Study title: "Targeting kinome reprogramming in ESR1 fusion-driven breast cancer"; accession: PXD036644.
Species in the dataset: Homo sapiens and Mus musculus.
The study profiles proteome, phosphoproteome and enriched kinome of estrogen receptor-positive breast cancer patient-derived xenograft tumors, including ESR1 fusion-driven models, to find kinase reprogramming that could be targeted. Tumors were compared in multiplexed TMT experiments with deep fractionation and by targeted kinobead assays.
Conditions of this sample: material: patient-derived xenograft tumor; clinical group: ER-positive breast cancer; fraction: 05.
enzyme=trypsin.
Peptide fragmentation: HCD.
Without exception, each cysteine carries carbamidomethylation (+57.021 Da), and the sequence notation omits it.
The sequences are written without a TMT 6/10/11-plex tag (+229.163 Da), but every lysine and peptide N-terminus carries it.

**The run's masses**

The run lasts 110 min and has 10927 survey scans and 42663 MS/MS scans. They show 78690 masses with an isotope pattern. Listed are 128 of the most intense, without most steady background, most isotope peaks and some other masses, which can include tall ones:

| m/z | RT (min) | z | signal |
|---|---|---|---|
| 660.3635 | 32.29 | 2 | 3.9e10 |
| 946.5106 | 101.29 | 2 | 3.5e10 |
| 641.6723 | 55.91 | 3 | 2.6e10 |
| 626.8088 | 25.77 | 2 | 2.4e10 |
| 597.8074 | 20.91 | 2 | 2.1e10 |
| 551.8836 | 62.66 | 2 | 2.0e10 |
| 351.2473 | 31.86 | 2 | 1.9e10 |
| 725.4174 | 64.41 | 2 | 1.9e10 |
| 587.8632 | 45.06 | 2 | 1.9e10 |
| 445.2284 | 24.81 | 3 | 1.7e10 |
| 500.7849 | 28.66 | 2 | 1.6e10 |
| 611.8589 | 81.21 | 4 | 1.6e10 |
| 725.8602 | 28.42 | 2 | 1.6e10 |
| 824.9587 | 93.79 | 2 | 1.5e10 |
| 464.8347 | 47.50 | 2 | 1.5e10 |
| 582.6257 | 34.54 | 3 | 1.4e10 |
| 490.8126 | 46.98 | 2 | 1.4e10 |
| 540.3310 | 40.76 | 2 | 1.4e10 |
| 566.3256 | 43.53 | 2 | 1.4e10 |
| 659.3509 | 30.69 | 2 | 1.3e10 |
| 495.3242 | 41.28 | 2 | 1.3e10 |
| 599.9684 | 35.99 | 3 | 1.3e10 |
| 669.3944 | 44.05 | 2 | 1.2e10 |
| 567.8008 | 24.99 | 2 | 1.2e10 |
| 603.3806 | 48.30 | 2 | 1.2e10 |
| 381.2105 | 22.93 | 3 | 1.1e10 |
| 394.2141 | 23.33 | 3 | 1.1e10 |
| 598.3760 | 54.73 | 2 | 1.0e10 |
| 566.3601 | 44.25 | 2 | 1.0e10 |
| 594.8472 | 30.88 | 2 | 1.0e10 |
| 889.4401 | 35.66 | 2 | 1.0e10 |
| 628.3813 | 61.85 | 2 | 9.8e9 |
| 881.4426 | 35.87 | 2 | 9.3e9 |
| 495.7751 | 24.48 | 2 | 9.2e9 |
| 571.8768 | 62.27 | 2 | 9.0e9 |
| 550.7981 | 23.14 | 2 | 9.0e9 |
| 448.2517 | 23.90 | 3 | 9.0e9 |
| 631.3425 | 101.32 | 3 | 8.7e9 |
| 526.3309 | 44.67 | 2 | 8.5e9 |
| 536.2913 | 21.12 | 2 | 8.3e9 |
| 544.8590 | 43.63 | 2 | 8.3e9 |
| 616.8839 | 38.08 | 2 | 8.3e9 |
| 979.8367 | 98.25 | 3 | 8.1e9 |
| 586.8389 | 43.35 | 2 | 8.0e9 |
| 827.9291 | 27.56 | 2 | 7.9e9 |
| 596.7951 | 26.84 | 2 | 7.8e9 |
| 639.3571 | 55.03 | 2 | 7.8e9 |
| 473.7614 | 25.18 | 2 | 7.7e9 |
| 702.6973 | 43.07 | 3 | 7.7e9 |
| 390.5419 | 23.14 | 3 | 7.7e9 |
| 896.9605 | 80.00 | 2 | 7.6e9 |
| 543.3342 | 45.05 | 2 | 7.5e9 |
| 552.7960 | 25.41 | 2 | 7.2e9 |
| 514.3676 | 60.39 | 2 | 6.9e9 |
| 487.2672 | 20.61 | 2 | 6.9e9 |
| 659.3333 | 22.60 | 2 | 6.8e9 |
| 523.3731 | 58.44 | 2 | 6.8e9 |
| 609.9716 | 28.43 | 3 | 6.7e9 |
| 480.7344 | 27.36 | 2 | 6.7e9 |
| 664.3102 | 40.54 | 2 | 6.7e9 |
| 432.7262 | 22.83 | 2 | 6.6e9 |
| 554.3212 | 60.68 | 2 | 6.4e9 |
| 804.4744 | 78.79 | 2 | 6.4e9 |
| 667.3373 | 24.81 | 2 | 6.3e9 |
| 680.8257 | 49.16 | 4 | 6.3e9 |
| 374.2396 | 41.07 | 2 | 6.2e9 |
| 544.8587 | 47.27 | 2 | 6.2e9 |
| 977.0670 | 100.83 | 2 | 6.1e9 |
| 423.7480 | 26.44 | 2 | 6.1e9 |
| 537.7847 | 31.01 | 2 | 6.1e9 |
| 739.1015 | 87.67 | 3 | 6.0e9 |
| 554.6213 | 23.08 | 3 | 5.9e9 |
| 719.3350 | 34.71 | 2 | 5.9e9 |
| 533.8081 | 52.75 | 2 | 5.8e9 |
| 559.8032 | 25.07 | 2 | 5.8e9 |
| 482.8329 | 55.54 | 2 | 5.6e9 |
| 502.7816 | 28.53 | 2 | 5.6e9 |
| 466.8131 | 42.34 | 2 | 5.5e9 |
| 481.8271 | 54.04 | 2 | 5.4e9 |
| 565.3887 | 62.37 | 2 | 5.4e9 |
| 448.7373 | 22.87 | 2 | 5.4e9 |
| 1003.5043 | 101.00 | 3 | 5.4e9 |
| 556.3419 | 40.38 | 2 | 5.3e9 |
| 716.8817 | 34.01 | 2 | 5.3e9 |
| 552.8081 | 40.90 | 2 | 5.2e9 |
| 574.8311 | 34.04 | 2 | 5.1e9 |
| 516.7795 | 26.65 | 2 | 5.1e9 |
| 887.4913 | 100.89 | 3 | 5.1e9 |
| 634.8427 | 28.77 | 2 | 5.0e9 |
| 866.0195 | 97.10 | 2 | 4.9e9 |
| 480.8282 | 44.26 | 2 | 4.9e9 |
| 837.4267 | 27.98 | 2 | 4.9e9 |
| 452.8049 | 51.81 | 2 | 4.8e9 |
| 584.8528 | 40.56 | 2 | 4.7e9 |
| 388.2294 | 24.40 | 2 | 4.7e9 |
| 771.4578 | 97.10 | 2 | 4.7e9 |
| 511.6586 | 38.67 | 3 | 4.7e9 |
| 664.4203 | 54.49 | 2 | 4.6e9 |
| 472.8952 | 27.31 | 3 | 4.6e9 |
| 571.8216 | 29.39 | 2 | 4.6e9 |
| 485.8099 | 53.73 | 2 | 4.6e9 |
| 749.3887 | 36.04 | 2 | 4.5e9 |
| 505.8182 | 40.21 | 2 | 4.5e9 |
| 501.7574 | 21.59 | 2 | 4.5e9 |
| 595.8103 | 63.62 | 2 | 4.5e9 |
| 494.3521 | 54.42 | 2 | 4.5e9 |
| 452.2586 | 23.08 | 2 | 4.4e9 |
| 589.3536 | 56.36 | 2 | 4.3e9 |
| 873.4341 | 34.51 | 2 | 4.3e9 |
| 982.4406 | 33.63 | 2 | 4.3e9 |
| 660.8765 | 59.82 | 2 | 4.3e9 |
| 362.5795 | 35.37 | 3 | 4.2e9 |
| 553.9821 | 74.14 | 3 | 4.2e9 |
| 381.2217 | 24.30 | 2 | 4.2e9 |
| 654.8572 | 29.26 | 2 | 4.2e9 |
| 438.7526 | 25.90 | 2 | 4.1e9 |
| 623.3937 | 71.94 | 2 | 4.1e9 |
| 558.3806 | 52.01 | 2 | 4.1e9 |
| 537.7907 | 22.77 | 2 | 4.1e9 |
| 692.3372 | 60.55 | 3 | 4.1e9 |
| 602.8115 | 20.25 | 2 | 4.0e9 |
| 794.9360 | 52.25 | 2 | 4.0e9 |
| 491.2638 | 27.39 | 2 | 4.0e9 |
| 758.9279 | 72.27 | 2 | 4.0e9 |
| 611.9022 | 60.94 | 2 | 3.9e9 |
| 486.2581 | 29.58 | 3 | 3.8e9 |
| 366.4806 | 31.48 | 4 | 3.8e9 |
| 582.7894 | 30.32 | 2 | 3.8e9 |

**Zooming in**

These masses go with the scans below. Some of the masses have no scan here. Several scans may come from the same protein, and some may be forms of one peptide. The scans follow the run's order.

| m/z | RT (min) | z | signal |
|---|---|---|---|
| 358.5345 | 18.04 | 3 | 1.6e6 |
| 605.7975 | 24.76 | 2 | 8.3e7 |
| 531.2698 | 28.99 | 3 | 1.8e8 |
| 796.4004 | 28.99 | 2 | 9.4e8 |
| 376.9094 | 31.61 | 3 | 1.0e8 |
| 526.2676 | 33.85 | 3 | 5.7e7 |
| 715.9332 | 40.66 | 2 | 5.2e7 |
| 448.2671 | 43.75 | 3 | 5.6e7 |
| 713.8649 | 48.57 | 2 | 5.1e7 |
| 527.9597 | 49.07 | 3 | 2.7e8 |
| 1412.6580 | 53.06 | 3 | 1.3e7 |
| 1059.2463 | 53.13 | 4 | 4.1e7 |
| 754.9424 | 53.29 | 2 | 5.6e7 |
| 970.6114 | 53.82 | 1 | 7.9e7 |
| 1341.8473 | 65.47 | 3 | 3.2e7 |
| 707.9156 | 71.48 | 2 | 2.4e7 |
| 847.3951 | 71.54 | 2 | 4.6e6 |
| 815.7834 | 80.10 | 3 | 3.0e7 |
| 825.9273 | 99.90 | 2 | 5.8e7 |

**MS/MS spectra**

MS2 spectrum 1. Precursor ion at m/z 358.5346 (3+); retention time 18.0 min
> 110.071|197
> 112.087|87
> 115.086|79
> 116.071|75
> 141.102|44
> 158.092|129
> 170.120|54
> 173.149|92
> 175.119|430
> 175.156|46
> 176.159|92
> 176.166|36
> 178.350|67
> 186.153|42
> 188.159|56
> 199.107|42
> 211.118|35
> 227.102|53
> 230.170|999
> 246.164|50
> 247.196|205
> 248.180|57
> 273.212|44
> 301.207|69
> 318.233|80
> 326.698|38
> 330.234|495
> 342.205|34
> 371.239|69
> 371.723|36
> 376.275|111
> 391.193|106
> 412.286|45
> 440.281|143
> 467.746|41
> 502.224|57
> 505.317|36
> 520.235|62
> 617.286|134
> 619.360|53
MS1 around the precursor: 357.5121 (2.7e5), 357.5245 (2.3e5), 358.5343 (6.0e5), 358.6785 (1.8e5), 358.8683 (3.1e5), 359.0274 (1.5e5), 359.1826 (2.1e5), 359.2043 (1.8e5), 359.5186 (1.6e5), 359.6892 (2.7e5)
First choice: ARPESER
Estimated probability: 99%
Protein: DDB1- and CUL4-associated factor 6 (DCAF6, Q58WW2)
Marked peaks:
  175.119 y1
  391.193 y3
  520.235 y4
  617.286 y5
  301.207 b1
  342.205 b4^2+
  158.092 y1-NH3
  502.224 y4-H2O
  440.281 b2-NH3
  273.212 a1
  112.087 imm. R-NH3
  230.170 whole tag

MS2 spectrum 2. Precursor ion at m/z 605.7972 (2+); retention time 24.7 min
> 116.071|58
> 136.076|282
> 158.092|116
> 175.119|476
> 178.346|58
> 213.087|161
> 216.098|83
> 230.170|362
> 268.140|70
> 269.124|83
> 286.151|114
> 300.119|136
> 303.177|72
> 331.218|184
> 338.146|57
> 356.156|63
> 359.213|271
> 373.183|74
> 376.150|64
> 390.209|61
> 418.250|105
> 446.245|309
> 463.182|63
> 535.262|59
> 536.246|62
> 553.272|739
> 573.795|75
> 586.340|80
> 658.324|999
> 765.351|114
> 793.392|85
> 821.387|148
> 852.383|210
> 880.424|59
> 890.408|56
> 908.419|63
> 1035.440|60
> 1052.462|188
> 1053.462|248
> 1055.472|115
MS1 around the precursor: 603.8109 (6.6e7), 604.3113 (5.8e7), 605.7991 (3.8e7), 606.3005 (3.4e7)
First choice: ESPDYSQR
Estimated probability: 99%
Protein: Cysteine sulfinic acid decarboxylase (Csad, Q9DBE0, Mus musculus)
Marked peaks:
  175.119 y1
  303.177 y2
  390.209 y3
  553.272 y4
  765.351 y6
  852.383 y7
  359.213 b1
  446.245 b2
  658.324 b4
  821.387 b5
  908.419 b6
  158.092 y1-NH3
  286.151 y2-NH3
  373.183 y3-NH3
  535.262 y4-H2O
  536.246 y4-NH3
  890.408 b6-H2O
  331.218 a1
  418.250 a2
  793.392 a5
  880.424 a6
  213.087 internal PD
  216.098 internal SQ
  300.119 internal SPD
  376.150 internal PDY
  463.182 internal SPDY
  136.076 imm. Y
  230.170 whole tag

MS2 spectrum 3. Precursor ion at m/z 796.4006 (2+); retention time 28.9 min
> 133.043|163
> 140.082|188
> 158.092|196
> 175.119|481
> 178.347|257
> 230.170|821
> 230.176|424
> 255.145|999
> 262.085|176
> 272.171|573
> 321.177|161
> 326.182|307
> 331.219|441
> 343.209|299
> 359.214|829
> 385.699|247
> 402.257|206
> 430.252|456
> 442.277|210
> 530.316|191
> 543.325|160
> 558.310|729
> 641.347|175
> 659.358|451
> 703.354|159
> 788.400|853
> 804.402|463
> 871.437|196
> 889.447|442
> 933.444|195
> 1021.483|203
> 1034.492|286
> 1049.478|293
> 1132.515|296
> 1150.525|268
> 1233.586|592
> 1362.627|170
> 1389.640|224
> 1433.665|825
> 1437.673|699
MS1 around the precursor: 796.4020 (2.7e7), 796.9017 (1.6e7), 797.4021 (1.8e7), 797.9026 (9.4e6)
First choice: EAQTETCTVAPR
Estimated probability: 99%
Protein: Trefoil factor 1 (TFF1, P04155)
Marked peaks:
  175.119 y1
  272.171 y2
  343.209 y3
  442.277 y4
  543.325 y5
  703.354 y6
  804.402 y7
  933.444 y8
  1034.492 y9
  1233.586 y11
  359.214 b1
  430.252 b2
  558.310 b3
  659.358 b4
  788.400 b5
  889.447 b6
  1049.478 b7
  1150.525 b8
  158.092 y1-NH3
  255.145 y2-NH3
  326.182 y3-NH3
  641.347 b4-H2O
  871.437 b6-H2O
  1132.515 b8-H2O
  331.219 a1
  402.257 a2
  530.316 a3
  1021.483 a7
  262.085 internal TC
  133.043 imm. C(cam)
  230.170 whole tag

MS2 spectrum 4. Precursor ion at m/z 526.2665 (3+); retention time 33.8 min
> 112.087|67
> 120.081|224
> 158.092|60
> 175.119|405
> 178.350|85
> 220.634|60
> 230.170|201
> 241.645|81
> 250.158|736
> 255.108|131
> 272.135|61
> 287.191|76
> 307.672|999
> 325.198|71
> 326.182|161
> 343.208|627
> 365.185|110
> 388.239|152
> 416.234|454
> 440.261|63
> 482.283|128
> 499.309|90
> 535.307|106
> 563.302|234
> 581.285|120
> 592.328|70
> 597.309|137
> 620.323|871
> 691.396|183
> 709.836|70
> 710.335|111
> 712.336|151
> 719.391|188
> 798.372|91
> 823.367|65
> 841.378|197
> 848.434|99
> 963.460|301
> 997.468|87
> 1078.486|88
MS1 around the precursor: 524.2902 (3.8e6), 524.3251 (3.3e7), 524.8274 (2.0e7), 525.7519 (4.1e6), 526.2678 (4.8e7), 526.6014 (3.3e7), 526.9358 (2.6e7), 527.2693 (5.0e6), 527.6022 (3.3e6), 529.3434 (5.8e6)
First choice: GEFGVEDDRPAR
Estimated probability: 99%
Protein: GRIP and coiled-coil domain-containing protein 1 (GCC1, Q96CN9)
Marked peaks:
  175.119 y1
  343.208 y3
  499.309 y4
  250.158 y4^2+
  307.672 y5^2+
  365.185 y6^2+
  581.285 y10^2+
  287.191 b1
  416.234 b2
  563.302 b3
  620.323 b4
  719.391 b5
  848.434 b6
  963.460 b7
  1078.486 b8
  158.092 y1-NH3
  325.198 y3-H2O
  326.182 y3-NH3
  482.283 y4-NH3
  241.645 y4-NH3^2+
  597.309 y5-NH3
  712.336 y6-NH3
  841.378 y7-NH3
  997.468 y9-NH3
  388.239 a2
  535.307 a3
  592.328 a4
  691.396 a5
  272.135 internal DR
  112.087 imm. R-NH3
  120.081 imm. F
  230.170 whole tag

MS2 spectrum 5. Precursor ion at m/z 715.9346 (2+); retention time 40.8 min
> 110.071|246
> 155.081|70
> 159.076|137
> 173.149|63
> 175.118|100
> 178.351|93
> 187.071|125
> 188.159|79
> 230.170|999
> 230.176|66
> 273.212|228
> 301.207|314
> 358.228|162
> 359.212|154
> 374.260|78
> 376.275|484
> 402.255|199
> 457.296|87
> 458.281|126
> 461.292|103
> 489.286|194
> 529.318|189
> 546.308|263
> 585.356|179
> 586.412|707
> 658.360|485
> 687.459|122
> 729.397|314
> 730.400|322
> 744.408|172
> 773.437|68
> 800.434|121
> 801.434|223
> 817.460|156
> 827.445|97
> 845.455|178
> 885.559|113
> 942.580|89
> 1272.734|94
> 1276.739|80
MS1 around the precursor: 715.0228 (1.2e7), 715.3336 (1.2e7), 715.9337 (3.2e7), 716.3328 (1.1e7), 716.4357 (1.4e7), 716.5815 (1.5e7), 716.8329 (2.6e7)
First choice: ATSGPTTPLK
Estimated probability: 99%
Protein: Uncharacterized protein C6orf132 (C6orf132, Q5T0Z8)
Marked peaks:
  376.275 y1
  586.412 y3
  687.459 y4
  885.559 y6
  942.580 y7
  301.207 b1
  402.255 b2
  489.286 b3
  546.308 b4
  744.408 b6
  845.455 b7
  827.445 b7-H2O
  273.212 a1
  374.260 a2
  461.292 a3
  817.460 a7
  155.081 internal GP
  230.170 whole tag

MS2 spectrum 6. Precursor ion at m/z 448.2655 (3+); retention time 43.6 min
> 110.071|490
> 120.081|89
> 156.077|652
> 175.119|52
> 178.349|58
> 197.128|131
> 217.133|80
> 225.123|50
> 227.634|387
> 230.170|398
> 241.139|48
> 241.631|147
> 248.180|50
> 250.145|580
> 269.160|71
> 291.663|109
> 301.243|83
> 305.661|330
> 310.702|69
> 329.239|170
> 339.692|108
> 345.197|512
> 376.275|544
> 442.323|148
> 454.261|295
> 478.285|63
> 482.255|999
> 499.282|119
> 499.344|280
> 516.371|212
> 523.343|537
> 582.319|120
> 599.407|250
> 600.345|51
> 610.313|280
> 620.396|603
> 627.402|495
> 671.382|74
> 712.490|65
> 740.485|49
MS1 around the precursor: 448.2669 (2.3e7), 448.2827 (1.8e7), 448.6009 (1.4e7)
First choice: DHQLPFK
Estimated probability: 99%
Protein: tRNA (guanine(37)-N(1))-methyltransferase (TRMT5, Q32P41)
Marked peaks:
  376.275 y1
  523.343 y2
  620.396 y3
  310.702 y3^2+
  345.197 b1
  482.255 b2
  241.631 b2^2+
  610.313 b3
  305.661 b3^2+
  454.261 a2
  582.319 a3
  110.071 imm. H
  120.081 imm. F
  230.170 whole tag

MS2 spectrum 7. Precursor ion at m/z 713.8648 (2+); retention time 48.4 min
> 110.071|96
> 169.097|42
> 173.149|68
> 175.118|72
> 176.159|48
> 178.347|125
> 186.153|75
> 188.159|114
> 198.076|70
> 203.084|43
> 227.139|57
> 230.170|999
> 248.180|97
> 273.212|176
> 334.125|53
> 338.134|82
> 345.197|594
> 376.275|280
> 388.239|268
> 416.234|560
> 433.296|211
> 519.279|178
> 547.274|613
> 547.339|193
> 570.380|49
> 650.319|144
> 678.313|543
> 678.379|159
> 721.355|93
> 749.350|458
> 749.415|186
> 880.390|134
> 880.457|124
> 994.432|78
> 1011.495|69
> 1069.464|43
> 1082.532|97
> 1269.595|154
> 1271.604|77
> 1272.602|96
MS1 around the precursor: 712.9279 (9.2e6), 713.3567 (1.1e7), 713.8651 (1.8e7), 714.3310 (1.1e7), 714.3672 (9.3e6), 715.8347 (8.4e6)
First choice: DAMMAMNGK
Estimated probability: 99%
Protein: Cold-inducible RNA-binding protein (CIRBP, Q14011)
Marked peaks:
  376.275 y1
  433.296 y2
  547.339 y3
  678.379 y4
  749.415 y5
  880.457 y6
  1011.495 y7
  1082.532 y8
  345.197 b1
  416.234 b2
  547.274 b3
  678.313 b4
  749.350 b5
  880.390 b6
  994.432 b7
  388.239 a2
  519.279 a3
  650.319 a4
  721.355 a5
  203.084 internal AM
  334.125 internal AMM
  230.170 whole tag

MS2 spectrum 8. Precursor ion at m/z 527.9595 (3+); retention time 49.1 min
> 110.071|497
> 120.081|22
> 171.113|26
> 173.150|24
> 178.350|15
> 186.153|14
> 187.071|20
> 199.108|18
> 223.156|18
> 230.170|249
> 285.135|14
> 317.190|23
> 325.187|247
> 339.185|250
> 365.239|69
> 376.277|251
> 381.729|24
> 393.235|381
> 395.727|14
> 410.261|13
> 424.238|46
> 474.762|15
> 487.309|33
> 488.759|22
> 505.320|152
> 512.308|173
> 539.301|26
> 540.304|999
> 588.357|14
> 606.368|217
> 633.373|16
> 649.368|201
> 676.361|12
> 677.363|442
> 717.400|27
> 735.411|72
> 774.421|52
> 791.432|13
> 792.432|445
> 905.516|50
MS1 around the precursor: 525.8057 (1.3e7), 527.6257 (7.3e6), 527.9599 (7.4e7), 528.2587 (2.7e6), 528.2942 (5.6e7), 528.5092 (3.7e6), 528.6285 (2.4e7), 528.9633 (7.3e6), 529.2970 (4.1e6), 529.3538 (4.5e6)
First choice: YFHIGETEK
Estimated probability: 99%
Protein: Transmembrane emp24 domain-containing protein 9 (TMED9, Q9BVK6) (or a close relative)
Marked peaks:
  376.277 y1
  505.320 y2
  606.368 y3
  735.411 y4
  792.432 y5
  905.516 y6
  393.235 b1
  540.304 b2
  677.363 b3
  339.185 b3^2+
  395.727 b4^2+
  424.238 b5^2+
  488.759 b6^2+
  487.309 y2-H2O
  588.357 y3-H2O
  717.400 y4-H2O
  774.421 y5-H2O
  365.239 a1
  512.308 a2
  649.368 a3
  171.113 internal IG
  187.071 internal GE
  285.135 internal FH
  110.071 imm. H
  120.081 imm. F
  230.170 whole tag

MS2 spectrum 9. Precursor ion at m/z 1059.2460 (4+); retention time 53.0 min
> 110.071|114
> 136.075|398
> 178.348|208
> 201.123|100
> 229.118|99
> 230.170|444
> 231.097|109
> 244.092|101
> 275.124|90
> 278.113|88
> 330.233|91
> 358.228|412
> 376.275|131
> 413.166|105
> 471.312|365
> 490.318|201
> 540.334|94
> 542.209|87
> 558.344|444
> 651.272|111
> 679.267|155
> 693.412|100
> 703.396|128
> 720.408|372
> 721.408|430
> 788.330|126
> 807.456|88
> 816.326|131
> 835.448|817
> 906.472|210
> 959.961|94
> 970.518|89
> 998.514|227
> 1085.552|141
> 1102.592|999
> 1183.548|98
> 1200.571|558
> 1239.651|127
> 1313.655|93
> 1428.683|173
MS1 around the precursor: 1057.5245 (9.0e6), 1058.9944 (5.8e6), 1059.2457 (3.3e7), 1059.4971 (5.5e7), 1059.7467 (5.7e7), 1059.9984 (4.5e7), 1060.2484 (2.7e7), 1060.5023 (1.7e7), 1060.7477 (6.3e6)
First choice: QISYNYSDLDQSNVTEETPEGEEHHPVADTENK
Estimated probability: 99%
Protein: SERPINE1 mRNA-binding protein 1 (SERBP1, Q8NC51)
Marked peaks:
  376.275 y1
  490.318 y2
  720.408 y4
  906.472 y6
  1102.592 y8
  1239.651 y9
  358.228 b1
  471.312 b2
  558.344 b3
  721.408 b4
  835.448 b5
  998.514 b6
  1085.552 b7
  1200.571 b8
  1313.655 b9
  1428.683 b10
  540.334 b3-H2O
  703.396 b4-H2O
  1183.548 b8-NH3
  330.233 a1
  693.412 a4
  807.456 a5
  970.518 a6
  201.123 internal IS
  229.118 internal DL
  231.097 internal TE
  244.092 internal DQ
  275.124 internal HH
  278.113 internal YN
  413.166 internal PEGE
  542.209 internal PEGEE
  679.267 internal PEGEEH
  110.071 imm. H
  136.075 imm. Y
  230.170 whole tag

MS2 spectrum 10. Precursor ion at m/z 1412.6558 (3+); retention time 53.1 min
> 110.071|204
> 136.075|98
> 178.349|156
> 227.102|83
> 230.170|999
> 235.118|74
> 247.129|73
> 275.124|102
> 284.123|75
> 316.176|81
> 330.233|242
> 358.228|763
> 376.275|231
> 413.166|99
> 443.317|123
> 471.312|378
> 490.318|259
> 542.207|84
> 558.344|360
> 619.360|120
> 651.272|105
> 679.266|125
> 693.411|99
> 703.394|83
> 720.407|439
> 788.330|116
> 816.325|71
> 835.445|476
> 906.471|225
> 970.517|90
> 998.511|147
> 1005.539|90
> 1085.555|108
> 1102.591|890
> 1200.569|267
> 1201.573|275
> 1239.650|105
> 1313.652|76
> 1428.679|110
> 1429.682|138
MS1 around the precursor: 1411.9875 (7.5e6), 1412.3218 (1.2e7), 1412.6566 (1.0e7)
First choice: QISYNYSDLDQSN[+0.9840]VTEETPEGEEHHPVADTENK with an M+1 precursor
Estimated probability: 50%
Next best: QISYNYSDLDQSNVTEETPEGEEHHPVADTENK with an M+2 precursor (25%); QISYNYSDLDQ[+0.9840]SNVTEETPEGEEHHPVADTENK with an M+1 precursor (15%)
Protein: SERPINE1 mRNA-binding protein 1 (SERBP1, Q8NC51)
Marked peaks under the best match:
  376.275 y1
  490.318 y2
  619.360 y3
  720.407 y4
  906.471 y6
  1005.539 y7
  1102.591 y8
  1239.650 y9
  358.228 b1
  471.312 b2
  558.344 b3
  835.445 b5
  998.511 b6
  1200.569 b8
  1313.652 b9
  1428.679 b10
  703.394 b4-H2O
  330.233 a1
  443.317 a2
  970.517 a6
  227.102 internal PE
  235.118 internal HP
  247.129 internal HH-CO
  275.124 internal HH
  284.123 internal PEG
  413.166 internal PEGE
  542.207 internal PEGEE
  679.266 internal PEGEEH
  110.071 imm. H
  136.075 imm. Y
  230.170 whole tag
  1201.573 b8 isotope
  1429.682 b10 isotope

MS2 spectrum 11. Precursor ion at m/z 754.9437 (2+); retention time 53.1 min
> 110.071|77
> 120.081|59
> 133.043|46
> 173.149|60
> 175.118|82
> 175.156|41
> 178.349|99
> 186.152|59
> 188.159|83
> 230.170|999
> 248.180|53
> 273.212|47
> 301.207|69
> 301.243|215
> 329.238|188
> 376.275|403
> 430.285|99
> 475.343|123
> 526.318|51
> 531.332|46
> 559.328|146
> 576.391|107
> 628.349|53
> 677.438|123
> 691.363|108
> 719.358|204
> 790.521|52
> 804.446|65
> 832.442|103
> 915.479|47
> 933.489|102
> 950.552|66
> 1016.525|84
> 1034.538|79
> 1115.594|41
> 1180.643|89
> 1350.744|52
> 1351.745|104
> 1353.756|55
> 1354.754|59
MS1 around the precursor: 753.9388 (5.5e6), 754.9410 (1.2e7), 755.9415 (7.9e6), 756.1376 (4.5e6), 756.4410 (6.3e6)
First choice: VTECLTTVK
Estimated probability: 99%
Protein: DNA excision repair protein ERCC-1 (ERCC1, P07992)
Marked peaks:
  376.275 y1
  475.343 y2
  576.391 y3
  677.438 y4
  790.521 y5
  950.552 y6
  1180.643 y8
  329.238 b1
  430.285 b2
  559.328 b3
  719.358 b4
  832.442 b5
  933.489 b6
  1034.538 b7
  915.479 b6-H2O
  1016.525 b7-H2O
  1115.594 b8-H2O
  301.243 a1
  531.332 a3
  691.363 a4
  804.446 a5
  133.043 imm. C(cam)
  230.170 whole tag

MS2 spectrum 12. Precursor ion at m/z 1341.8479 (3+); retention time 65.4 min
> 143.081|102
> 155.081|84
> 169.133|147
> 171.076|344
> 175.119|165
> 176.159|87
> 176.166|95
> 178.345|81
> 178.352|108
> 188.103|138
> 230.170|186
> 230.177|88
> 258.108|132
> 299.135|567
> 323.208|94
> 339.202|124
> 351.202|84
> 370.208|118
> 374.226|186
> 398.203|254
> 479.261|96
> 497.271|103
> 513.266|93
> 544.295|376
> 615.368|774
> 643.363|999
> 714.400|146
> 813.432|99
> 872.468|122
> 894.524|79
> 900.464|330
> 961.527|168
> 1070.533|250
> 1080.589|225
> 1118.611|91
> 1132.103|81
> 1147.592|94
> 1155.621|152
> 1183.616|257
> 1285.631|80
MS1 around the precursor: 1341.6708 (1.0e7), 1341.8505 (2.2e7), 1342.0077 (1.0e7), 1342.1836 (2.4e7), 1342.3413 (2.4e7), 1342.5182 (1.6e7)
First choice: none found

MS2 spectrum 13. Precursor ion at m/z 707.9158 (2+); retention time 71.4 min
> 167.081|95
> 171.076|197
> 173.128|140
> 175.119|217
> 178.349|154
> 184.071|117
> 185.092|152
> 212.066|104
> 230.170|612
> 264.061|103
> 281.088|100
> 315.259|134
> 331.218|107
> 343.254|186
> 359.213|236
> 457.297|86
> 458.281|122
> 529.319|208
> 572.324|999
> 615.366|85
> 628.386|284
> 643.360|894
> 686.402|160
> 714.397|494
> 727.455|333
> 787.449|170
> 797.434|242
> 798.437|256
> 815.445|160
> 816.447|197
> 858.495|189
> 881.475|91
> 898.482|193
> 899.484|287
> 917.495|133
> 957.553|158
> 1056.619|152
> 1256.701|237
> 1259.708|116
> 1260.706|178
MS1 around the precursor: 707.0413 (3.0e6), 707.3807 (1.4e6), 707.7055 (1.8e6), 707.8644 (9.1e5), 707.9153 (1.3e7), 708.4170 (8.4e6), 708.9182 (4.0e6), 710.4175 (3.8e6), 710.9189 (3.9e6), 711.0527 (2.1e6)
First choice: EVAVVMPTLAR
Estimated probability: 99%
Protein: Uncharacterized protein C6orf132 (C6orf132, Q5T0Z8)
Marked peaks:
  175.119 y1
  787.449 y7
  957.553 y9
  1056.619 y10
  359.213 b1
  458.281 b2
  529.319 b3
  628.386 b4
  727.455 b5
  858.495 b6
  331.218 a1
  230.170 whole tag

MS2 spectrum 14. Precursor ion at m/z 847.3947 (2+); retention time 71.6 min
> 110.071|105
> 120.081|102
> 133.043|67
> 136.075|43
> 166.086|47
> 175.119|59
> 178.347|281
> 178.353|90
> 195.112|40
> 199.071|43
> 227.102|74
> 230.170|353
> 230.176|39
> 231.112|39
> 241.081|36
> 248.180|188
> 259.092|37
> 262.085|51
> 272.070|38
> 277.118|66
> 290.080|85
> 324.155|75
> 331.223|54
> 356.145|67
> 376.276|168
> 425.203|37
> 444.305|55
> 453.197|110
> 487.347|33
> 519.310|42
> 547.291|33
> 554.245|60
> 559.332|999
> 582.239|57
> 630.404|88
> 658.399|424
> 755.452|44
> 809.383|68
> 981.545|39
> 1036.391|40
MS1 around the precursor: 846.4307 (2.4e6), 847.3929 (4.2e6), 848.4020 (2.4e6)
First choice: TIDVPPEEECEF
Estimated probability: 99%
Protein: Trefoil factor 1 (TFF1, P04155)
Marked peaks:
  166.086 y1
  1036.391 y8
  331.223 b1
  444.305 b2
  559.332 b3
  658.399 b4
  755.452 b5
  981.545 b7
  277.118 y2-H2O
  630.404 a4
  195.112 internal PP
  227.102 internal PE
  241.081 internal EE-H2O
  259.092 internal EE
  262.085 internal EC-CO
  272.070 internal EC-H2O
  290.080 internal EC
  324.155 internal PPE
  356.145 internal PEE
  453.197 internal PPEE
  582.239 internal PPEEE
  120.081 imm. F
  133.043 imm. C(cam)
  230.170 whole tag

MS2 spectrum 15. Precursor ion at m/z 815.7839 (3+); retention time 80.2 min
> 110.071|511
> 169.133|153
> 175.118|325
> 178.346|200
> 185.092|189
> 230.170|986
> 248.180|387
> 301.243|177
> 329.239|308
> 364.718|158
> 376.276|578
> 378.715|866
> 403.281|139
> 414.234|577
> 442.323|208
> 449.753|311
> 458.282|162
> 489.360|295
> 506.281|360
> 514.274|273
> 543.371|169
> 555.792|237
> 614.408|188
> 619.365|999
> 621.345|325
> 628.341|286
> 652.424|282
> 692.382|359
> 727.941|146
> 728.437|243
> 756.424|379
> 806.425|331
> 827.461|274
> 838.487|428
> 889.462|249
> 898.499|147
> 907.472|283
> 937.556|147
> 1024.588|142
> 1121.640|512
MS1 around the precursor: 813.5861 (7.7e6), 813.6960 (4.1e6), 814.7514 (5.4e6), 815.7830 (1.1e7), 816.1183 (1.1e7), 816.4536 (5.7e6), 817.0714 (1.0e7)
First choice: EFLHAAETPVPSVGEYLK
Estimated probability: 99%
Protein: Peroxisomal N(1)-acetyl-spermine/spermidine oxidase (PAOX, Q6QHF9)
Marked peaks:
  376.276 y1
  489.360 y2
  652.424 y3
  838.487 y5
  937.556 y6
  1024.588 y7
  1121.640 y8
  506.281 b2
  619.365 b3
  756.424 b4
  378.715 b4^2+
  827.461 b5
  414.234 b5^2+
  898.499 b6
  449.753 b6^2+
  514.274 b7^2+
  555.792 b8-H2O^2+
  185.092 internal PS
  110.071 imm. H
  230.170 whole tag

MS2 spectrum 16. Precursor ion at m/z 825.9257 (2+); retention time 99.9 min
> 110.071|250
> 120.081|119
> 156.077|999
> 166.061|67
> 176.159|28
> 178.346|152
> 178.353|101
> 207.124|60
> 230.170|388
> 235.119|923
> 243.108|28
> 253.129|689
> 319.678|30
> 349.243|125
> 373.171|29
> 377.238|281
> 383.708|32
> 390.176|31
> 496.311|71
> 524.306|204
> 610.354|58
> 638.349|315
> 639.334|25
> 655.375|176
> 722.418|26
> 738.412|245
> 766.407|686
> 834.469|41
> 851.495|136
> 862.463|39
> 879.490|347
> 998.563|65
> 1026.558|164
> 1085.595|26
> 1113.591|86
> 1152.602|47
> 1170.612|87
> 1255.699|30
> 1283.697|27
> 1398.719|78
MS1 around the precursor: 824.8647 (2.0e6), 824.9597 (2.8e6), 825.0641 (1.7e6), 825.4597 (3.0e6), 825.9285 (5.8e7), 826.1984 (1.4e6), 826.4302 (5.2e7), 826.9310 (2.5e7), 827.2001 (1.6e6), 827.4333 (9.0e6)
First choice: FFNQLFSGLDPH
Estimated probability: 99%
Protein: Cysteine sulfinic acid decarboxylase (Csad, Q9DBE0, Mus musculus)
Marked peaks:
  156.077 y1
  253.129 y2
  377.238 b1
  524.306 b2
  638.349 b3
  766.407 b4
  879.490 b5
  1026.558 b6
  1113.591 b7
  1170.612 b8
  1283.697 b9
  1398.719 b10
  235.119 y2-H2O
  862.463 b5-NH3
  1152.602 b8-H2O
  349.243 a1
  496.311 a2
  610.354 a3
  738.412 a4
  851.495 a5
  998.563 a6
  1085.595 a7
  1255.699 a9
  243.108 internal NQ
  373.171 internal SGLD
  390.176 internal FNQ
  110.071 imm. H
  120.081 imm. F
  230.170 whole tag

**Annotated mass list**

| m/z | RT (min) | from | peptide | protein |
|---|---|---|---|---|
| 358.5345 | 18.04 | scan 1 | ARPESER | DCAF6 |
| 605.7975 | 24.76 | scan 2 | ESPDYSQR | Csad |
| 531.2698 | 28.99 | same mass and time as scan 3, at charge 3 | EAQTETCTVAPR | TFF1 |
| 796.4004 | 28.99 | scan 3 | EAQTETCTVAPR | TFF1 |
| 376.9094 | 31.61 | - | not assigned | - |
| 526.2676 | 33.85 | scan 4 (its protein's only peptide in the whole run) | GEFGVEDDRPAR | GCC1 (rests on one peptide) |
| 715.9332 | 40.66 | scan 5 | ATSGPTTPLK | C6orf132 |
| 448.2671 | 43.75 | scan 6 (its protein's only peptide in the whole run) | DHQLPFK | TRMT5 (rests on one peptide) |
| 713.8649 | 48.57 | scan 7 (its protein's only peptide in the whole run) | DAMMAMNGK | CIRBP (rests on one peptide) |
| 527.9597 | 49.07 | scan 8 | YFHIGETEK | TMED9 (or a close relative) |
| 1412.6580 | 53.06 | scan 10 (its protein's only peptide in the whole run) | QISYNYSDLDQSN[+0.9840]VTEETPEGEEHHPVADTENK with an M+1 precursor (uncertain) | SERBP1 (rests on one peptide) |
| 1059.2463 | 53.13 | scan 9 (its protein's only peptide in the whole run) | QISYNYSDLDQSNVTEETPEGEEHHPVADTENK | SERBP1 (rests on one peptide) |
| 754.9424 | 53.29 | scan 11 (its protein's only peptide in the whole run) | VTECLTTVK | ERCC1 (rests on one peptide) |
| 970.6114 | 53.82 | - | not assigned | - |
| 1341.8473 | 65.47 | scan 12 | not assigned | - |
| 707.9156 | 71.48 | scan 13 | EVAVVMPTLAR | C6orf132 |
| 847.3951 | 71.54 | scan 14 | TIDVPPEEECEF | TFF1 |
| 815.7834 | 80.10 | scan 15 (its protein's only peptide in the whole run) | EFLHAAETPVPSVGEYLK | PAOX (rests on one peptide) |
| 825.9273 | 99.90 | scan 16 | FFNQLFSGLDPH | Csad |

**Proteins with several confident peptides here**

- Scans 2 and 16: 2 peptides of Cysteine sulfinic acid decarboxylase (Csad, Q9DBE0, Mus musculus). These scans cover residues 89-100 and 426-433 of its 493 residues.
- Scans 3 and 14: 2 peptides of Trefoil factor 1 (TFF1, P04155). These scans cover residues 25-36 and 73-84 of its 84 residues.
- Scans 5 and 13: 2 peptides of Uncharacterized protein C6orf132 (C6orf132, Q5T0Z8). These scans cover residues 675-684 and 781-791 of its 1188 residues.